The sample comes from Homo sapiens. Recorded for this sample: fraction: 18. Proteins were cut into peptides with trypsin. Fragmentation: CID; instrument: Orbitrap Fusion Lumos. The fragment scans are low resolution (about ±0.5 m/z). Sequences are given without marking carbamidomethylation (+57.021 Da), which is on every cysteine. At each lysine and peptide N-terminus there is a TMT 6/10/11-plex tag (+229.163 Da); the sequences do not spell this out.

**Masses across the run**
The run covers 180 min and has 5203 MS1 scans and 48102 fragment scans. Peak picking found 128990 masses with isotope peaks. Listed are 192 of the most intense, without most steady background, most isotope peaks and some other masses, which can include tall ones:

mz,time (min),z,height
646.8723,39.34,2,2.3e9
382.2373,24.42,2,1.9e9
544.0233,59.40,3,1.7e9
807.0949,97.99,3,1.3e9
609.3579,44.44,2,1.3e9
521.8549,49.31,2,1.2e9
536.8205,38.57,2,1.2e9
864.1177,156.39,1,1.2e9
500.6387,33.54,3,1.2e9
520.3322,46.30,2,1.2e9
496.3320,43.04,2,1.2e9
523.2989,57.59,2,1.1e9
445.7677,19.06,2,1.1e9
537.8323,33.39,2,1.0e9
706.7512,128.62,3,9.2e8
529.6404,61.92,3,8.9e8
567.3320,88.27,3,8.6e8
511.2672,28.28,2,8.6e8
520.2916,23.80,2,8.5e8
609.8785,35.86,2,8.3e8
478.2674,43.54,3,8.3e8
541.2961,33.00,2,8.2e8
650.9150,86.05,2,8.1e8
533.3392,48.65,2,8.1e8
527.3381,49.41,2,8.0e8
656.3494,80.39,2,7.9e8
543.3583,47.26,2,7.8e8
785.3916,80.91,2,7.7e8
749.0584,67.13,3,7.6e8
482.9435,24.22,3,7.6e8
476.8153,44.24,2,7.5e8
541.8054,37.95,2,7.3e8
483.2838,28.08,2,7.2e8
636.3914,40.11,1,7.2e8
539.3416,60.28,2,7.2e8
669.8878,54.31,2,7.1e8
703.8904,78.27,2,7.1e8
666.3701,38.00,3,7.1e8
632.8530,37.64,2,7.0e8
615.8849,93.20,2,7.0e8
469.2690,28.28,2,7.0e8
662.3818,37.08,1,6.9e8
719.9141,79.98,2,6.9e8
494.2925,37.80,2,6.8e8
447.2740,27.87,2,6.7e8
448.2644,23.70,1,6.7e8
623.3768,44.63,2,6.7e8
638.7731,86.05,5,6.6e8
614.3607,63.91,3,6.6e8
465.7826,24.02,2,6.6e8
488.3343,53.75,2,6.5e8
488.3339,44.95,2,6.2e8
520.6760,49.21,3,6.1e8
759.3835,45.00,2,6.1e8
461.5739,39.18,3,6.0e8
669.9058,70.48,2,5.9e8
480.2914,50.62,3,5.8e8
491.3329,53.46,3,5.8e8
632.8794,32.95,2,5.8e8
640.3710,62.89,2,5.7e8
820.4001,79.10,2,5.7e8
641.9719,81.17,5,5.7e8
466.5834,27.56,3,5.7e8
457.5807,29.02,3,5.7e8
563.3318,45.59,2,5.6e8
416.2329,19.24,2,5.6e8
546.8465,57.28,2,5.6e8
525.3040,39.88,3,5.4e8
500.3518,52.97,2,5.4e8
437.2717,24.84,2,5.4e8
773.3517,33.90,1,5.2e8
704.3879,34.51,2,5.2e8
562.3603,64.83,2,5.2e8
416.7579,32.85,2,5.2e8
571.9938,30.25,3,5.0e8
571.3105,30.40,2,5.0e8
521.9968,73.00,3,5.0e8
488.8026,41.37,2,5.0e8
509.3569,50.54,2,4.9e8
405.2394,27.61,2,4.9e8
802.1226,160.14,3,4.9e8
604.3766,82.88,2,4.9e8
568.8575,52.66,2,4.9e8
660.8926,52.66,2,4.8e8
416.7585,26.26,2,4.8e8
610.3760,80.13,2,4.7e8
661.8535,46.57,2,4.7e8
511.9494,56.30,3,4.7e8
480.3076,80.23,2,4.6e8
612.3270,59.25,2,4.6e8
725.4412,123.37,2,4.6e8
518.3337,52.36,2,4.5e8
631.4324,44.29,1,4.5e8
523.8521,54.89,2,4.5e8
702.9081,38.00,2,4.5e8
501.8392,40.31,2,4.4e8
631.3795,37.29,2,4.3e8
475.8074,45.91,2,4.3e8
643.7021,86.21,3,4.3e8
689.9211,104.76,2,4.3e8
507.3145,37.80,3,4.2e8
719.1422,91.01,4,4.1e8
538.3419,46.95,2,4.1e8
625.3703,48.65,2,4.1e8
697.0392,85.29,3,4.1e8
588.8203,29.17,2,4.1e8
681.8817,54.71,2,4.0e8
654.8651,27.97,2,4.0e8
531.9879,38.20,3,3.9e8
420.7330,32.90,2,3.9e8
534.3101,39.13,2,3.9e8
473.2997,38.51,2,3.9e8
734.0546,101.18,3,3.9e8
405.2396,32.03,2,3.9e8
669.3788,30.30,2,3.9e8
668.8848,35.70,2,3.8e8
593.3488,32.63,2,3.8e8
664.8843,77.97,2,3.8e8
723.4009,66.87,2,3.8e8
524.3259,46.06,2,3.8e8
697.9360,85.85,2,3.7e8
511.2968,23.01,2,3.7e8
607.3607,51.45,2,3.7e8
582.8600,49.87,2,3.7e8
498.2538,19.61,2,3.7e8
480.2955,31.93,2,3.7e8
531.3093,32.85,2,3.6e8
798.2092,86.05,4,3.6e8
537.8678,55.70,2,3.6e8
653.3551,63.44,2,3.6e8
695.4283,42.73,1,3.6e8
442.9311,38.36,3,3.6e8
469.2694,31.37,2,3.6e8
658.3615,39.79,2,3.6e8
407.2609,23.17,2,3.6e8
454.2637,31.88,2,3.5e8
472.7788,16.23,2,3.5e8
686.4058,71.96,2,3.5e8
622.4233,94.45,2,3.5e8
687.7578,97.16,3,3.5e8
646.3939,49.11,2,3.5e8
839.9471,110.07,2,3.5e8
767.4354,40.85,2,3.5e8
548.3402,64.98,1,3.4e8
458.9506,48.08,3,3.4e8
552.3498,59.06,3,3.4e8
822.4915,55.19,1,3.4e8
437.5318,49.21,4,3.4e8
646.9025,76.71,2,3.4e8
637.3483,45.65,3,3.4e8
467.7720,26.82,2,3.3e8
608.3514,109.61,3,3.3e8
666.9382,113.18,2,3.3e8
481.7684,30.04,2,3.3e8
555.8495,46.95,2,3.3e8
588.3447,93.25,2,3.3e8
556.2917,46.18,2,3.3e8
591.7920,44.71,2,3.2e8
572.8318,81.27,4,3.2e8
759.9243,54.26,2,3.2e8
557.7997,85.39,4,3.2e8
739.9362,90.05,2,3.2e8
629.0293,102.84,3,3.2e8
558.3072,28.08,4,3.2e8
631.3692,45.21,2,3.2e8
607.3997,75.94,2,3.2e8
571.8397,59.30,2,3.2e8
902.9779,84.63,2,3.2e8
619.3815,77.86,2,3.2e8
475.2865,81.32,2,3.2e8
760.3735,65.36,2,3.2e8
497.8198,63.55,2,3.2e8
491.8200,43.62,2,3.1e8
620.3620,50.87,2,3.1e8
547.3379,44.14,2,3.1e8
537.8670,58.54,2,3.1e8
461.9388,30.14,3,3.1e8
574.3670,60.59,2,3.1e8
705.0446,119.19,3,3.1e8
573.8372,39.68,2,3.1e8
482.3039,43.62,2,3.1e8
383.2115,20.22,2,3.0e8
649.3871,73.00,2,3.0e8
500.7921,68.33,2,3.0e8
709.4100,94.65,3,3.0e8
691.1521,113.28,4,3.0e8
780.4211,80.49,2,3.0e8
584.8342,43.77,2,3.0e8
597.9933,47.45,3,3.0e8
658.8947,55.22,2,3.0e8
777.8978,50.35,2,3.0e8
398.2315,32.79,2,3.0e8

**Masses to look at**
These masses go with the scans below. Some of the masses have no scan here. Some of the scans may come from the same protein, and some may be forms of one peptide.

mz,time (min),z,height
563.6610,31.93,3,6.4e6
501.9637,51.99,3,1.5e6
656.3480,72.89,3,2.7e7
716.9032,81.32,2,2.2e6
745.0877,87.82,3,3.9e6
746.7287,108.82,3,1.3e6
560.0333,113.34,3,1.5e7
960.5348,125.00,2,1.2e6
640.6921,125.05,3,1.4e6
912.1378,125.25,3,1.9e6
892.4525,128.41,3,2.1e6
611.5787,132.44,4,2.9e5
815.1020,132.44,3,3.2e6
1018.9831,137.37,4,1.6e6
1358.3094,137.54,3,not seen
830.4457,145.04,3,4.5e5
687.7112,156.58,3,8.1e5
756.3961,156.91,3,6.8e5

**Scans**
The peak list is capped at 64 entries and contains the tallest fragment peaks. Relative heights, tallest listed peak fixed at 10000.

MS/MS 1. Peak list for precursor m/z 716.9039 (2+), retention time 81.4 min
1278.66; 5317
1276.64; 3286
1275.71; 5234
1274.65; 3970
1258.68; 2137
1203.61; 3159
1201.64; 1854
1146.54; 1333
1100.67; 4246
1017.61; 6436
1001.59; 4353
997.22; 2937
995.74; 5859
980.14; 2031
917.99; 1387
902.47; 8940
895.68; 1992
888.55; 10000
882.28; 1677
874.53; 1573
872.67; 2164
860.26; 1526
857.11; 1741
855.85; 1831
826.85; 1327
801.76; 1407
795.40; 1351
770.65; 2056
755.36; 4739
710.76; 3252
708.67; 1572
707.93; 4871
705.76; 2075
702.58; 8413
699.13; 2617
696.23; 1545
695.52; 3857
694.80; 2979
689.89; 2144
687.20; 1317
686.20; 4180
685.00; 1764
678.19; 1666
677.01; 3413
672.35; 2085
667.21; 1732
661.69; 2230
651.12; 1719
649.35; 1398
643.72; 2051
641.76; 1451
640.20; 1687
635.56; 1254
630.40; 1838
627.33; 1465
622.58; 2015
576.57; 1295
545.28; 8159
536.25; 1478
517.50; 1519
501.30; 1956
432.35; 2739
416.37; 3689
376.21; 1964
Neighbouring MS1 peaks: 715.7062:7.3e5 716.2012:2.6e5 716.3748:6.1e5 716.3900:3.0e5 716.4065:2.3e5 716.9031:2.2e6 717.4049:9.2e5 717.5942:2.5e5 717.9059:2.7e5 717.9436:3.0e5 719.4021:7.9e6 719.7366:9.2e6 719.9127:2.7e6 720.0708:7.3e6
Best candidate: none found

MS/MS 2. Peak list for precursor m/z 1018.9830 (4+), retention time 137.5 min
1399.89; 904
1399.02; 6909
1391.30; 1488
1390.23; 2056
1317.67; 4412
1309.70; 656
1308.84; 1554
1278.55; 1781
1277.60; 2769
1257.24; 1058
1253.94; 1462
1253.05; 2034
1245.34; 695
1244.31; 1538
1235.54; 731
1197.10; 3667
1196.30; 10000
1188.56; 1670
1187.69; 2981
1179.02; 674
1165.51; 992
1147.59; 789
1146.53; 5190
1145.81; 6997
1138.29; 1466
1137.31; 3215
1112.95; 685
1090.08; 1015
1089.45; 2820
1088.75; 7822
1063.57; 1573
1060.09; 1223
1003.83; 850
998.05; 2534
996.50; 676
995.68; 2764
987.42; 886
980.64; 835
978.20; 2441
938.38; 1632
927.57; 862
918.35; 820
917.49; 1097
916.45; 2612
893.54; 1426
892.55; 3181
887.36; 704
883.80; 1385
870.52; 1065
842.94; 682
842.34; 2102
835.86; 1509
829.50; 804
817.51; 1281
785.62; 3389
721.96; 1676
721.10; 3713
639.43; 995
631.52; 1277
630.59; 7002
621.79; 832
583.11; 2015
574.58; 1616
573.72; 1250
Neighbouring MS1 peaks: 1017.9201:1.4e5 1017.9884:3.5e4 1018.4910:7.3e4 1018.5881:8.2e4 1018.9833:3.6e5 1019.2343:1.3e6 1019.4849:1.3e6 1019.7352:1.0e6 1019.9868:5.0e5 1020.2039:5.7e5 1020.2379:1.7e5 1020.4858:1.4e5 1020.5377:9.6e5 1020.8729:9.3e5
Best candidate: SGQNNSVFTLYELTNGEDTEDEEFHGLDEATLLR
ID confidence: highly likely
Not ruled out: none
Assigned peaks: 1196.30: y21^2 | 1088.75: y19^2 | 1145.81: y20^2 | 1399.02: y24^2 | 1146.53: b9-H2O | 721.10: b11^2 | 785.62: b12^2 | 892.55: b14^2 | 1277.60: b10 | 995.68: y17^2 | 916.45: b7 | 1253.05: y22^2 or y33^3 | 1278.55: b10 13C | 1063.57: b8 | 817.51: y7 or b6 | 1060.09: y18^2 | 917.49: b7 13C | 987.42: y9 | 887.36: y15^2

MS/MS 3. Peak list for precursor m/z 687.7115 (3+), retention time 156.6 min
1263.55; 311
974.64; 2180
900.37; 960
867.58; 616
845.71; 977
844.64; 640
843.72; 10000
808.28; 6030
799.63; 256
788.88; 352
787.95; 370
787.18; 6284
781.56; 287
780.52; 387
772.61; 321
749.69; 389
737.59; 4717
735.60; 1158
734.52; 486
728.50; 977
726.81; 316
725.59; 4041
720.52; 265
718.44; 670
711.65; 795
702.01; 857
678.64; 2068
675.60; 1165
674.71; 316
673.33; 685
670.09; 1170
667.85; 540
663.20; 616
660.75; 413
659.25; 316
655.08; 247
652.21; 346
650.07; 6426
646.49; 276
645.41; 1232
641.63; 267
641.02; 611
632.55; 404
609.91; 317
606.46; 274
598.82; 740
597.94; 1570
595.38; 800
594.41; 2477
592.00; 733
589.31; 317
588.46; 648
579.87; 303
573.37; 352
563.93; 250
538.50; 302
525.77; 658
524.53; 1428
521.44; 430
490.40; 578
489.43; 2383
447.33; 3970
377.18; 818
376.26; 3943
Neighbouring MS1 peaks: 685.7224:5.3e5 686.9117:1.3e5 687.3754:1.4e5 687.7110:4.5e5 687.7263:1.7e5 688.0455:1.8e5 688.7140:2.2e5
Best candidate: IETAQQFFSWFAK
ID confidence: almost certain
Not ruled out: none
Assigned peaks: 843.72: b12^2 | 808.28: b11^2 | 725.59: b10-H2O^2 | 447.33: y2 | 376.26: y1 | 594.41: y3 | 597.94: b8^2 | 524.53: b7^2 | 645.41: y8^2 | 900.37: b6 | 377.18: y1 13C | 595.38: y3 13C | 867.58: y5 | 734.52: b10^2 | 780.52: y4 | 573.37: b3 | 772.61: b5

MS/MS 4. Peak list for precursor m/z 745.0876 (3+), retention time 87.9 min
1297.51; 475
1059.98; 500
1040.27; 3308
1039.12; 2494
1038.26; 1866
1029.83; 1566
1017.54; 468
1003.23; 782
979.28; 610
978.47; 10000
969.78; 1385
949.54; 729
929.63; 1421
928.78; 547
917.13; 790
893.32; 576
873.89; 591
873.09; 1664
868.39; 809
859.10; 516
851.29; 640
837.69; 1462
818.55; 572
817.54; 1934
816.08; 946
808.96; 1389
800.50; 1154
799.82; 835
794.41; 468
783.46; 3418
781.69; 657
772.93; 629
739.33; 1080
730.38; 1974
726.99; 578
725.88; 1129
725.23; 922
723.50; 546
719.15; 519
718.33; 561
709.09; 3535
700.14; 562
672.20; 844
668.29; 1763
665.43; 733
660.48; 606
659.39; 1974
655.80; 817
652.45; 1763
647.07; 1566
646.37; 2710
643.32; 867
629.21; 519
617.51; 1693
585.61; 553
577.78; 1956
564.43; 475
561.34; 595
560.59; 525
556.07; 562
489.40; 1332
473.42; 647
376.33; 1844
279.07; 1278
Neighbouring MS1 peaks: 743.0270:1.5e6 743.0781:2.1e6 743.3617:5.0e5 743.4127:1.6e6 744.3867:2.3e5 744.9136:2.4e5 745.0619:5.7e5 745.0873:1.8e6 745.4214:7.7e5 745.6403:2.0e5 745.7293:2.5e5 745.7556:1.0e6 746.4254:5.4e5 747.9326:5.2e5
Best candidate: YCDKEYVSLGALK
ID confidence: almost certain
Not ruled out: none
Assigned peaks: 709.09: b7^2 | 783.46: y10^2 | 659.39: b6^2 | 730.38: y5 | 577.78: b5^2 | 817.54: y6 | 376.33: y1 | 668.29: b3 | 617.51: y4 | 873.09: b11^2 | 837.69: b10^2 | 929.63: b12^2 | 808.96: b9^2 | 489.40: y2 | 739.33: parent-H2O^3 | 818.55: y6 13C

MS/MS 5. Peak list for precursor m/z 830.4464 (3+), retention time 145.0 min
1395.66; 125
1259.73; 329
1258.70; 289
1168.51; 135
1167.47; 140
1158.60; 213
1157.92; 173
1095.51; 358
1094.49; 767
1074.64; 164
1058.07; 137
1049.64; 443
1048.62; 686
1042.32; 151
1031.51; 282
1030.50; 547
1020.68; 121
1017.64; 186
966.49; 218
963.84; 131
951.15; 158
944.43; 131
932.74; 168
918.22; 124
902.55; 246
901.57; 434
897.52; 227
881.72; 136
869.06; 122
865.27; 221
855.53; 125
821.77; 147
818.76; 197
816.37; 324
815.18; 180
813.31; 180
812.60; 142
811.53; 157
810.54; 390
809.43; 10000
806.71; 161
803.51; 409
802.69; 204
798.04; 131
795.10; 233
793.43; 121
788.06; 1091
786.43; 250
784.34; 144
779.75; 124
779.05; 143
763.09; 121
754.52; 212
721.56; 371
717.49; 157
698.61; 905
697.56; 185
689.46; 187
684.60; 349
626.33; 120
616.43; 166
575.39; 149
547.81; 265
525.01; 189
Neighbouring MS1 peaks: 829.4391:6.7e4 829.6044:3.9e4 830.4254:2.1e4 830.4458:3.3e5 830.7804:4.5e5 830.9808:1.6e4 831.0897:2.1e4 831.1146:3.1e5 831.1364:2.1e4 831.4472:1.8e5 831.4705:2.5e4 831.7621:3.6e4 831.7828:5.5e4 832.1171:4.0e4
Best candidate: LLGLAGFFPLHPM[Oxidation]M[Oxidation]ITNAER
ID confidence: almost certain
Not ruled out: none
Assigned peaks: 698.61: b11^2 | 1094.49: y9 | 1048.62: b8 | 1049.64: b8 13C | 901.57: b7 | 721.56: y12^2 | 1095.51: y9 13C | 1258.70: b10 | 547.81: y9^2 | 902.55: b7 13C | 795.10: y13^2 | 754.52: b6

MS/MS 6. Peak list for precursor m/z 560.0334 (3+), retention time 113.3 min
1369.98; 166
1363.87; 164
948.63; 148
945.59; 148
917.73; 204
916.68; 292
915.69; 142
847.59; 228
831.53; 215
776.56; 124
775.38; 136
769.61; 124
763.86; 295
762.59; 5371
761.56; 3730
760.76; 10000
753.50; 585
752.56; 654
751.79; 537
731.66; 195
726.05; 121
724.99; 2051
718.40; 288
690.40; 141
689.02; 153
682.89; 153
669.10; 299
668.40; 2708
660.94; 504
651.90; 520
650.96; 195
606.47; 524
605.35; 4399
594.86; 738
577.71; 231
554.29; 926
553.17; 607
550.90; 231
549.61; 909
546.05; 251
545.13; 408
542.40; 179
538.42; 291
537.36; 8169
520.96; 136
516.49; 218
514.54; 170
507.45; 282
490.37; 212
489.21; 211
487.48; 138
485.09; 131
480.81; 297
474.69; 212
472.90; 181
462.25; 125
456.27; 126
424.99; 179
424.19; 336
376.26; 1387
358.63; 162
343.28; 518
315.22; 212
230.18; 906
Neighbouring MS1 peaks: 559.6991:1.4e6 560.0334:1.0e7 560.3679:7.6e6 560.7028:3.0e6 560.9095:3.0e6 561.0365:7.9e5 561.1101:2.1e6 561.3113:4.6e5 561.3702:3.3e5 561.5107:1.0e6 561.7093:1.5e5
Best candidate: LFDLLNKK
ID confidence: almost certain
Not ruled out: none
Assigned peaks: 537.36: y5^2 | 605.35: b3 | 668.40: y7^2 | 376.26: y1 | 554.29: parent-H2O^3 | 594.86: y6^2 | 606.47: b3 13C | 651.90: b7^2 | 343.28: b1 | 480.81: y4^2 | 718.40: b4 | 847.59: y3 | 831.53: b5 | 315.22: a1 | 490.37: b2 | 945.59: b6

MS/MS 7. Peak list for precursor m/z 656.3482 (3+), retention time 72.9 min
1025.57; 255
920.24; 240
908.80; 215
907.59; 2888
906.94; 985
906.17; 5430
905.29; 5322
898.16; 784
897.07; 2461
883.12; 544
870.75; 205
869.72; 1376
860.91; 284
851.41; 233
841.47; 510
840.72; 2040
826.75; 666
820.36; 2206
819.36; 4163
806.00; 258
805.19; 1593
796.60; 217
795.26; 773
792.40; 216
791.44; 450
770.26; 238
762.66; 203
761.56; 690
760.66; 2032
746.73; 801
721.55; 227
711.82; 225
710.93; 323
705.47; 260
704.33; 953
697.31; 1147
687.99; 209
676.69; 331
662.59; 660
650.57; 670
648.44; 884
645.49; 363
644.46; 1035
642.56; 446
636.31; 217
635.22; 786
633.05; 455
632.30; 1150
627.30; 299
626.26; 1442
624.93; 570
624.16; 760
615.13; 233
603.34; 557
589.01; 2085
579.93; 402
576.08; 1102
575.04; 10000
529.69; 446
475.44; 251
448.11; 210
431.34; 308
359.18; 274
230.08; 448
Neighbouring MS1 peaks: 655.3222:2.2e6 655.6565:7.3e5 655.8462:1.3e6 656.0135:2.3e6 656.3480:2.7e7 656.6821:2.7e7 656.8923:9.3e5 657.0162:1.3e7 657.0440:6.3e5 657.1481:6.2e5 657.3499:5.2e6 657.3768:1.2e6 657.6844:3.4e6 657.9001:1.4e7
Best candidate: ESEEDKFPVCIR
ID confidence: almost certain
Not ruled out: none
Assigned peaks: 575.04: y7^2 | 819.36: b5 | 897.07: b11^2 | 820.36: b5 13C | 589.01: b6^2 | 840.72: b10^2 | 760.66: b9^2 | 805.19: y11^2 | 626.26: y5-H2O | 632.30: y8^2 | 697.31: y9^2 | 644.46: y5 | 704.33: b4 | 662.59: b7^2 | 791.44: y6 | 645.49: y5 13C | 710.93: b8^2 | 359.18: b1 | 705.47: b4 13C | 792.40: y6 13C | 448.11: y3

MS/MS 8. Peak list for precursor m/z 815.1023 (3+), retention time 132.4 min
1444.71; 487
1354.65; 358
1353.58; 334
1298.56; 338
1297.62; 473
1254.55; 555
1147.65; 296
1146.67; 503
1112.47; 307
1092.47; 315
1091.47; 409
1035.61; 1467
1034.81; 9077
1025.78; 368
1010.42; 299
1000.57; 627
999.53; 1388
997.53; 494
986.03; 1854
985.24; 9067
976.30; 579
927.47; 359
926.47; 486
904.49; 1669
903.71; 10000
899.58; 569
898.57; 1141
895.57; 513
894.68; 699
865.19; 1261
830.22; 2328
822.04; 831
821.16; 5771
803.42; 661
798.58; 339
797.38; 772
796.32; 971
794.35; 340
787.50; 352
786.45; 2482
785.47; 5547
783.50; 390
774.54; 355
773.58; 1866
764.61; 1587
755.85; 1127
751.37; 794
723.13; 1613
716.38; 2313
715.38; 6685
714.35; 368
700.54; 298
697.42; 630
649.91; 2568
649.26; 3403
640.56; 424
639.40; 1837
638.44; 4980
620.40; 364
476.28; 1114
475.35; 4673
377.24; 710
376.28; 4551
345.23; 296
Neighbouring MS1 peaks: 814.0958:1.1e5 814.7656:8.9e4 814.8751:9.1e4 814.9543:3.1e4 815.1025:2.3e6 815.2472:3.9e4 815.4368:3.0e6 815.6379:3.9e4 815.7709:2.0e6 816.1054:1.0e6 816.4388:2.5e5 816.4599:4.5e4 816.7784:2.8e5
Best candidate: DPSSVPNADNAFTLFYVK
ID confidence: almost certain
Not ruled out: none
Assigned peaks: 903.71: b15^2 | 1034.81: b17^2 | 985.24: b16^2 | 715.38: b5 | 821.16: b14-H2O^2 | 785.47: y4 | 638.44: y3 | 475.35: y2 | 376.28: y1 | 649.26: b11^2 | 786.45: y4 13C | 830.22: b14^2 | 716.38: b5 13C | 773.58: b13^2 | 639.40: y3 13C | 723.13: b12^2 | 764.61: b13-H2O^2 | 999.53: y6 | 865.19: y13^2 | 898.57: y5 | 476.28: y2 13C | 377.24: y1 13C | 697.42: b5-H2O | 1000.57: y6 13C | 899.58: y5 13C | 1146.67: y7 | 997.53: b8 | 1444.71: b12 | 926.47: b7 | 1297.62: b11 | 620.40: y3-H2O | 927.47: b7 13C | 794.35: b6-H2O | 1298.56: b11 13C | 1112.47: b9 | 1147.65: y7 13C | 345.23: b1

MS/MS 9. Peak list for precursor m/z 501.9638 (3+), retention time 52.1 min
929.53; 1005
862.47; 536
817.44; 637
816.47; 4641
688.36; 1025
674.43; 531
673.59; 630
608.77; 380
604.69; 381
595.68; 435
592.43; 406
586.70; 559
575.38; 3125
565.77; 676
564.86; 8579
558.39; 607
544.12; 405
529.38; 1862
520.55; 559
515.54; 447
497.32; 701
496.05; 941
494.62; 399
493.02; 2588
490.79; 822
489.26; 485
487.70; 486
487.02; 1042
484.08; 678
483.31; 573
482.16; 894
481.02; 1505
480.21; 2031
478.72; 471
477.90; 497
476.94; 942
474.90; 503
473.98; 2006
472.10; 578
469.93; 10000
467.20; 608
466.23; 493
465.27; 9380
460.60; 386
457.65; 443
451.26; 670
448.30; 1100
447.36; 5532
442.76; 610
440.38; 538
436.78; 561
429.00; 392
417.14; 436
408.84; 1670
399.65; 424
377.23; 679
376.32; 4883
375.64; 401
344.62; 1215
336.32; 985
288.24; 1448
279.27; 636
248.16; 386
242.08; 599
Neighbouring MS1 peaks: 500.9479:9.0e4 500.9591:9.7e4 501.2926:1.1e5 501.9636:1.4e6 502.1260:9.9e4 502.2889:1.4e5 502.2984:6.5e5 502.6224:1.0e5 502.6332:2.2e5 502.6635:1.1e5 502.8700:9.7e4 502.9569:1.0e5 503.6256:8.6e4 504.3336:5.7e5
Best candidate: EVTEQLQAK
ID confidence: about even
Not ruled out: ETVEQLQAK - less likely
Assigned peaks, taking the likeliest candidate: 465.27: b6^2 | 564.86: b8^2 | 447.36: y2 | 376.32: y1 | 816.47: b5 or y5 | 575.38: y3 | 529.38: b7^2 | 408.84: b5^2 or y5^2 | 288.24: y3^2 | 344.62: b4^2 or y4^2 | 448.30: y2 13C | 688.36: b4 | 929.53: b6 | 496.05: parent-H2O^3 | 377.23: y1 13C | 558.39: y3-NH3

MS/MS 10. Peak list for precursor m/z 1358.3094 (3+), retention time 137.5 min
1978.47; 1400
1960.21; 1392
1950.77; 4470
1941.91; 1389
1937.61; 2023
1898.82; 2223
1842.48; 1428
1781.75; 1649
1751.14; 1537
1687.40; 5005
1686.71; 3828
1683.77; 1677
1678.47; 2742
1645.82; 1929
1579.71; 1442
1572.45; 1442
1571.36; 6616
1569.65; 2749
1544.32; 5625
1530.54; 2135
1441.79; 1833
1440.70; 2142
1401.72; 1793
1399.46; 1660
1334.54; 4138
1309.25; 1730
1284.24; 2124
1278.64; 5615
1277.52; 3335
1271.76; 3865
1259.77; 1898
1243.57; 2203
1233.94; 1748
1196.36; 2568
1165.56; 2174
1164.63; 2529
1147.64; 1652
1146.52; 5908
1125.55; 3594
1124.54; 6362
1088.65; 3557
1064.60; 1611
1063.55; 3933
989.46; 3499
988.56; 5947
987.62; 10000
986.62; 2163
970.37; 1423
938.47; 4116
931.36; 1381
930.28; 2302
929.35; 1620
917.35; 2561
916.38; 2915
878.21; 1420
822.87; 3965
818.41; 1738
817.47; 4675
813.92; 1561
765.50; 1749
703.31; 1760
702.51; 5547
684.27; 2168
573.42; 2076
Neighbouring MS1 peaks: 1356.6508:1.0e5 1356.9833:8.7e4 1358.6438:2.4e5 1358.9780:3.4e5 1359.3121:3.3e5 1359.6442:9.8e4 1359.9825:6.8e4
Same neutral mass as scan 2, in a different charge state and at about the same time. The peaks in common include scan 2's b7, b8, b10, y9, y19^2 and y21^2.
Best candidate: SGQNNSVFTLYELTNGEDTEDEEFHGLDEATLLR
ID confidence: almost certain
Not ruled out: none
Assigned peaks: 987.62: y9 | 1124.54: y10 | 988.56: y9 13C | 1146.52: b9-H2O | 702.51: y6 | 817.47: y7 | 822.87: y14^2 | 1063.55: b8 | 1271.76: y11 | 1686.71: b28^2 | 1125.55: y10 13C | 1088.65: y19^2 | 1277.52: b10 | 916.38: b7 | 1569.65: b12 | 1196.36: y21^2 | 1164.63: b9 | 1243.57: y22-H2O^2 | 1165.56: b9 13C | 986.62: y17-H2O^2 | 1440.70: b11 | 573.42: y5 | 1259.77: b10-H2O | 1441.79: b11 13C | 1401.72: b23^2 | 703.31: y6 13C | 765.50: y13^2 | 1233.94: y32^3 | 818.41: y7 13C | 1147.64: b9-H2O 13C | 1064.60: b8 13C | 1751.14: b29^2 | 1579.71: y27^2

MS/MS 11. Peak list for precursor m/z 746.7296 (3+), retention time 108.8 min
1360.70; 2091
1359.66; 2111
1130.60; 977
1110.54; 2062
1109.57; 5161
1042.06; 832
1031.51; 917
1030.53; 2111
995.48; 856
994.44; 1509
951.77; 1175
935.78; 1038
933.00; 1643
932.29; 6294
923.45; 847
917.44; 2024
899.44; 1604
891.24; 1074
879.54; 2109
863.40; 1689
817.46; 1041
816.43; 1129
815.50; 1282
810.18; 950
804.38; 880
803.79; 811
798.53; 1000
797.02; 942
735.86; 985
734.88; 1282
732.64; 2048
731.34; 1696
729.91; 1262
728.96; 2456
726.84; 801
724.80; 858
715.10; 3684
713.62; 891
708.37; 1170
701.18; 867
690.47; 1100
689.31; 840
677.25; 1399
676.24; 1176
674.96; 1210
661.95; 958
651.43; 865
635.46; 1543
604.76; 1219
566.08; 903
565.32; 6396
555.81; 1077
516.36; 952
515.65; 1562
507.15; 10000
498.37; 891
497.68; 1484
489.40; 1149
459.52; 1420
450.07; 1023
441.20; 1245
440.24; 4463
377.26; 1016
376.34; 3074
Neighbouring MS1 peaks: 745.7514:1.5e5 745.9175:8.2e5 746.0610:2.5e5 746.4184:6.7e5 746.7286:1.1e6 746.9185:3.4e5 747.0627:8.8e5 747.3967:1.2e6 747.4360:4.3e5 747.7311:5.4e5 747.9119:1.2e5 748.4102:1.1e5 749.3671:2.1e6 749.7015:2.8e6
Best candidate: VQEETTLVDDPFQMK
ID confidence: almost certain
Not ruled out: none
Assigned peaks: 507.15: y2 | 565.32: b8^2 | 932.29: b14^2 | 1109.57: y7 | 440.24: y5^2 or b2-NH3 | 715.10: b4 | 376.34: y1 | 728.96: b11^2 | 1030.53: b7 | 1359.66: b10 | 879.54: y5 | 1360.70: b10 13C | 1110.54: y7 13C | 917.44: b6 | 899.44: b6-H2O | 635.46: y3 | 994.44: y6 | 604.76: y8^2 | 377.26: y1 13C | 1031.51: b7 13C | 995.48: y6 13C

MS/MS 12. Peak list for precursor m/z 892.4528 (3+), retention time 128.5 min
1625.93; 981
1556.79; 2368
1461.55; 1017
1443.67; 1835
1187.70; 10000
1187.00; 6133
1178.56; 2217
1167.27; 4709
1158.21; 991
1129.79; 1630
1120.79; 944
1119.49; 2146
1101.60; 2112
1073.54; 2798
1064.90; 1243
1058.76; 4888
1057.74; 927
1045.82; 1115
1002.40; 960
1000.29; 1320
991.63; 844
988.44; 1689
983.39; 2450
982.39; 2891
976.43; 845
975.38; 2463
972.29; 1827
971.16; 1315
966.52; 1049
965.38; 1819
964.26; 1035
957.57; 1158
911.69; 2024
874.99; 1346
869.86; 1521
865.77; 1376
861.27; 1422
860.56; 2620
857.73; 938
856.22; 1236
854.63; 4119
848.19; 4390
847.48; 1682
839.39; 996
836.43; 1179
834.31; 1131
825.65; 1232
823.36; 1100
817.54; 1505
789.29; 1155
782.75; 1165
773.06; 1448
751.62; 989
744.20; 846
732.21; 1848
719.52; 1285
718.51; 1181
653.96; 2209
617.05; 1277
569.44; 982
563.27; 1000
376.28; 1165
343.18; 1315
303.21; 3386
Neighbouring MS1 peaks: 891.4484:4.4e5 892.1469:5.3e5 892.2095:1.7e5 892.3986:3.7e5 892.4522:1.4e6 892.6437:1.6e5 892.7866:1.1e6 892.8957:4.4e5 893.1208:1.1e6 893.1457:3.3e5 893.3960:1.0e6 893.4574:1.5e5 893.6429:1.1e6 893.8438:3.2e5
Best candidate: IPEYQQLLNDIHQCYLDQR
ID confidence: almost certain
Not ruled out: none
Assigned peaks: 1187.00: b17^2 | 1167.27: y18^2 | 854.63: y6 | 303.21: y2 | 982.39: y7 | 860.56: b5 | 1556.79: b11 | 1119.49: y8 | 1101.60: b7 | 911.69: b13^2 | 732.21: b4 | 1443.67: b10 | 965.38: y7-NH3 | 988.44: b6 | 847.48: b12^2 | 1129.79: b16^2 | 343.18: b1 | 617.05: y9^2 | 966.52: y7-NH3 13C | 1461.55: y11 | 1158.21: y18-H2O^2 | 569.44: b3 | 1120.79: b16-H2O^2 | 991.63: b14^2

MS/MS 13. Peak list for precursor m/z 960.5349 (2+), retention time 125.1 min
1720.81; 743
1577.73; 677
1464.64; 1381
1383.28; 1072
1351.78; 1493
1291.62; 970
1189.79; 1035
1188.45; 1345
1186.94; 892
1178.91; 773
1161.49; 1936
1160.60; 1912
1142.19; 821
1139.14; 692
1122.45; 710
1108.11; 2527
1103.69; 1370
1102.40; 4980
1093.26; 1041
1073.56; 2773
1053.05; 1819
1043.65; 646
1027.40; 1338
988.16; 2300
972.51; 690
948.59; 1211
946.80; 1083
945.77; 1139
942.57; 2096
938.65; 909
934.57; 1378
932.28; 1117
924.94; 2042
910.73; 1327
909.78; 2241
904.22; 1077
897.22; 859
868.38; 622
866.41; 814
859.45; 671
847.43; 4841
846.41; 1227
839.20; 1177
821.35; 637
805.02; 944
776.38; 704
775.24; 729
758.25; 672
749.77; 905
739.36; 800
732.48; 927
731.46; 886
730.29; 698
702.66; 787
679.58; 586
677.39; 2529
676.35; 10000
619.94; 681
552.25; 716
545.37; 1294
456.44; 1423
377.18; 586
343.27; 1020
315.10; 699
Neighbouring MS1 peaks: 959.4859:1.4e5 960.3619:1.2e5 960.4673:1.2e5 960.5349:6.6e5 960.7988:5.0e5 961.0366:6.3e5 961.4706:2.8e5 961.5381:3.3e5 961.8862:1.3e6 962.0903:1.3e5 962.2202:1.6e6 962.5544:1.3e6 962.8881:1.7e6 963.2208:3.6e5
Best candidate: LLLYDTLQGELQER
ID confidence: almost certain
Not ruled out: none
Assigned peaks: 676.35: y11^2 | 847.43: b5 | 1073.56: y9 | 1351.78: y11 | 456.44: b2 | 1464.64: y12 | 1188.45: y10 | 545.37: y4 | 948.59: b6 | 1189.79: b8 | 343.27: b1 | 732.48: b4 | 731.46: y6 | 315.10: a1 | 972.51: y8 | 1577.73: y13 | 859.45: y7 | 1043.65: b7-H2O

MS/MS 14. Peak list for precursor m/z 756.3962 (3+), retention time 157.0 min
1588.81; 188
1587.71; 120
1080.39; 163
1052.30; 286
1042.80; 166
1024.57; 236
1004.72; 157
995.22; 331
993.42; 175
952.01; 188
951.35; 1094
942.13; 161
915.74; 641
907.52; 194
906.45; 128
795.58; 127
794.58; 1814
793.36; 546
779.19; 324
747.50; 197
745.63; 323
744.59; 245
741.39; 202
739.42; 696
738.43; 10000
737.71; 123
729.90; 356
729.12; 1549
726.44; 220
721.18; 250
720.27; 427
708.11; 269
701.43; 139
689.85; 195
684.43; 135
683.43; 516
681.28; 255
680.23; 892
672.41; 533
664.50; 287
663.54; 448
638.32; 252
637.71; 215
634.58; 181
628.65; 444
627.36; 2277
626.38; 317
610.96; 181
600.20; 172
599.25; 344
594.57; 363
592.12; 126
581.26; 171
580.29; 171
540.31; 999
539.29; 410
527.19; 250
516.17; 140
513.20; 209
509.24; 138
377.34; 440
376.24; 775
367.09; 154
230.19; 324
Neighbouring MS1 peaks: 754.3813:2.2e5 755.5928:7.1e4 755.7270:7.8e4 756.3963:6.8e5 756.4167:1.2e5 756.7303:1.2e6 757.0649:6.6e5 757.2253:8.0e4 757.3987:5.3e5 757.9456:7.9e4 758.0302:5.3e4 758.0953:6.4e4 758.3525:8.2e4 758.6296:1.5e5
Best candidate: LINLPEDYSSLINQASNF
ID confidence: highly likely
Not ruled out: none
Assigned peaks: 794.58: b12^2 | 729.12: b11-H2O^2 | 951.35: b15^2 | 680.23: y6 | 915.74: b14^2 | 793.36: y7 | 672.41: b10-H2O^2 | 683.43: b4 | 1024.57: b7 | 684.43: b4 13C

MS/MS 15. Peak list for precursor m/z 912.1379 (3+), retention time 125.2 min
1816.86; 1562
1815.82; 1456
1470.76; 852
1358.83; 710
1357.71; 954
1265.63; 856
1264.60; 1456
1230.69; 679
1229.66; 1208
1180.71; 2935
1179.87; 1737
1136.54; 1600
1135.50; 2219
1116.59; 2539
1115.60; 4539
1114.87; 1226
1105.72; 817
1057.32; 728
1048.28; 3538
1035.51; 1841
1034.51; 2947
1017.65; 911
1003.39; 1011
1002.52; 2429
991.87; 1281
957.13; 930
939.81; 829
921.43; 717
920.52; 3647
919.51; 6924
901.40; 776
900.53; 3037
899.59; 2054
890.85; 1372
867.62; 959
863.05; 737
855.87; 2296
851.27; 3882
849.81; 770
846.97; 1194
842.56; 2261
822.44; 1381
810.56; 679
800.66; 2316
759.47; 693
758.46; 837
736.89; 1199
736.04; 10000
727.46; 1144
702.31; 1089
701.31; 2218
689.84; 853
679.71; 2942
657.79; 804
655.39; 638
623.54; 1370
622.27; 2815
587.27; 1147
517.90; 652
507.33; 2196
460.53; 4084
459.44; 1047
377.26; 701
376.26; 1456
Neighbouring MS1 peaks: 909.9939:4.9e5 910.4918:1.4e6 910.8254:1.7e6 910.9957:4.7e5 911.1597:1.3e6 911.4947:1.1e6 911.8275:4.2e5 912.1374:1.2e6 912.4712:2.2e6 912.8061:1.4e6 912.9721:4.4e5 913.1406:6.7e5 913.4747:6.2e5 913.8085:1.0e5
Best candidate: EDLNGPFLNQLETDPSLDMK
ID confidence: almost certain
Not ruled out: none
Assigned peaks: 736.04: b11^2 | 919.51: y6 | 1115.60: b8 | 460.53: y6^2 | 851.27: b13^2 | 920.52: y6 13C | 1048.28: b17-H2O^2 | 1034.51: y7 | 679.71: b10^2 | 622.27: y3 | 1116.59: b8 13C | 1002.52: b7 | 800.66: b12^2 | 1135.50: y8 | 701.31: b4 | 507.33: y2 | 899.59: b14-H2O^2 | 1035.51: y7 13C | 1136.54: y8 13C | 1816.86: b14 13C | 376.26: y1 | 1264.60: y9 | 1815.82: b14 | 822.44: y5 | 1114.87: b18^2 | 1229.66: b9 | 587.27: b3 | 702.31: b4 13C | 1003.39: b7 13C | 1357.71: b10 | 957.13: b15^2 | 1017.65: y16^2 | 1265.63: y9 13C | 689.84: y10^2 | 1470.76: b11 | 758.46: b5 | 1105.72: b18-H2O^2 | 1057.32: b17^2 | 1358.83: b10 13C | 1230.69: b9 13C | 810.56: y12^2 | 517.90: y7^2

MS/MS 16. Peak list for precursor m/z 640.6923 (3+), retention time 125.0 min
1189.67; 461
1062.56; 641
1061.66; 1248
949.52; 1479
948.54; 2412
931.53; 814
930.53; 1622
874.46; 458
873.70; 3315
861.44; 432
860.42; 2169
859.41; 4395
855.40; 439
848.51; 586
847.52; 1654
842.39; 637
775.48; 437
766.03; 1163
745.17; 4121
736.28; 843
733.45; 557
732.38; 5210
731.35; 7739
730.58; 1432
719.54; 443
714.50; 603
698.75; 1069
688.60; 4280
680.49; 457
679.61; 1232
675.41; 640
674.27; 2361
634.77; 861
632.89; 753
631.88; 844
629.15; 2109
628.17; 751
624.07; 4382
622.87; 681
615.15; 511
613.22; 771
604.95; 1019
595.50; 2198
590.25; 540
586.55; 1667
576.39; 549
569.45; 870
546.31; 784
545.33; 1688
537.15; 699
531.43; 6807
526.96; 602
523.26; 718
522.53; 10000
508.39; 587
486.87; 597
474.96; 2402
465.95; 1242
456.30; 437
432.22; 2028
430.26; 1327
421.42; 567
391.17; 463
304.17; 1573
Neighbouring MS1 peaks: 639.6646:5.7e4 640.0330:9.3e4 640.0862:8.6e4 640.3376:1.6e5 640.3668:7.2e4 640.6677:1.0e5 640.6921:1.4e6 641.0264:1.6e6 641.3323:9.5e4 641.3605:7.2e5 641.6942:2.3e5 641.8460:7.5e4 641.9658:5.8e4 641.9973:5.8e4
Same neutral mass as scan 13, in a different charge state and at about the same time. Recurring here: that scan's b2, b5, b6, b8, y4, y6 and y7.
Best candidate: LLLYDTLQGELQER
ID confidence: almost certain
Not ruled out: none
Assigned peaks: 522.53: b7-H2O^2 | 731.35: y6 | 531.43: b7^2 | 859.41: y7 | 624.07: b9^2 | 688.60: b10^2 | 745.17: b11^2 | 873.70: b13^2 | 948.54: b6 | 474.96: b6^2 | 674.27: y5 | 595.50: b8^2 | 860.42: y7 13C | 432.22: y3 | 545.33: y4 | 586.55: b8-H2O^2 or y10-NH3^2 | 847.52: b5 | 930.53: b6-H2O | 304.17: y2 | 949.52: b6 13C | 430.26: y7^2 | 1061.66: b7 | 679.61: b10-H2O^2 | 569.45: b3 | 634.77: parent-H2O^3 | 931.53: b6-H2O 13C | 546.31: y4 13C | 1062.56: b7 13C | 675.41: y5 13C | 842.39: y7-NH3 | 714.50: b4-H2O | 486.87: y8^2 | 848.51: b5 13C | 1189.67: b8 | 456.30: b2

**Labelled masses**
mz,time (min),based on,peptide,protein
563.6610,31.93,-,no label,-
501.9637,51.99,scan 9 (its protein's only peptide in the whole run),EVTEQLQAK (only a guess),"FAM76A, if the peptide is right (rests on one peptide)"
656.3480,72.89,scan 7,ESEEDKFPVCIR,SOX9
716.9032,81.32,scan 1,no label,-
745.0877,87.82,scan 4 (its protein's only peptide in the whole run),YCDKEYVSLGALK,SNAI2 (rests on one peptide)
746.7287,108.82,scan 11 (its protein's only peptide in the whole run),VQEETTLVDDPFQMK,C9orf78 (rests on one peptide)
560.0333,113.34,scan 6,LFDLLNKK,KIF2C
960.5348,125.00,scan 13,LLLYDTLQGELQER,BRMS1
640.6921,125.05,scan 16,LLLYDTLQGELQER,BRMS1
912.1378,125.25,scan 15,EDLNGPFLNQLETDPSLDMK,SRRM2
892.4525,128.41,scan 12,IPEYQQLLNDIHQCYLDQR,COG3
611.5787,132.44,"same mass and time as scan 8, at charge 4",DPSSVPNADNAFTLFYVK,COG3
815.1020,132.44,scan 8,DPSSVPNADNAFTLFYVK,COG3
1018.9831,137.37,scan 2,SGQNNSVFTLYELTNGEDTEDEEFHGLDEATLLR,VPS25
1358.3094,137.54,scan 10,SGQNNSVFTLYELTNGEDTEDEEFHGLDEATLLR,VPS25
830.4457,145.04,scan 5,LLGLAGFFPLHPM[Oxidation]M[Oxidation]ITNAER,MRPS16
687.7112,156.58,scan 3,IETAQQFFSWFAK,COG3
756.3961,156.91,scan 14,LINLPEDYSSLINQASNF,UBR2

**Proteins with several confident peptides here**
- Scans 3, 8 and 12: 3 peptides of Conserved oligomeric Golgi complex subunit 3 (COG3, Q96JB2). These scans cover residues 102-114, 282-299 and 321-339 of its 828 residues.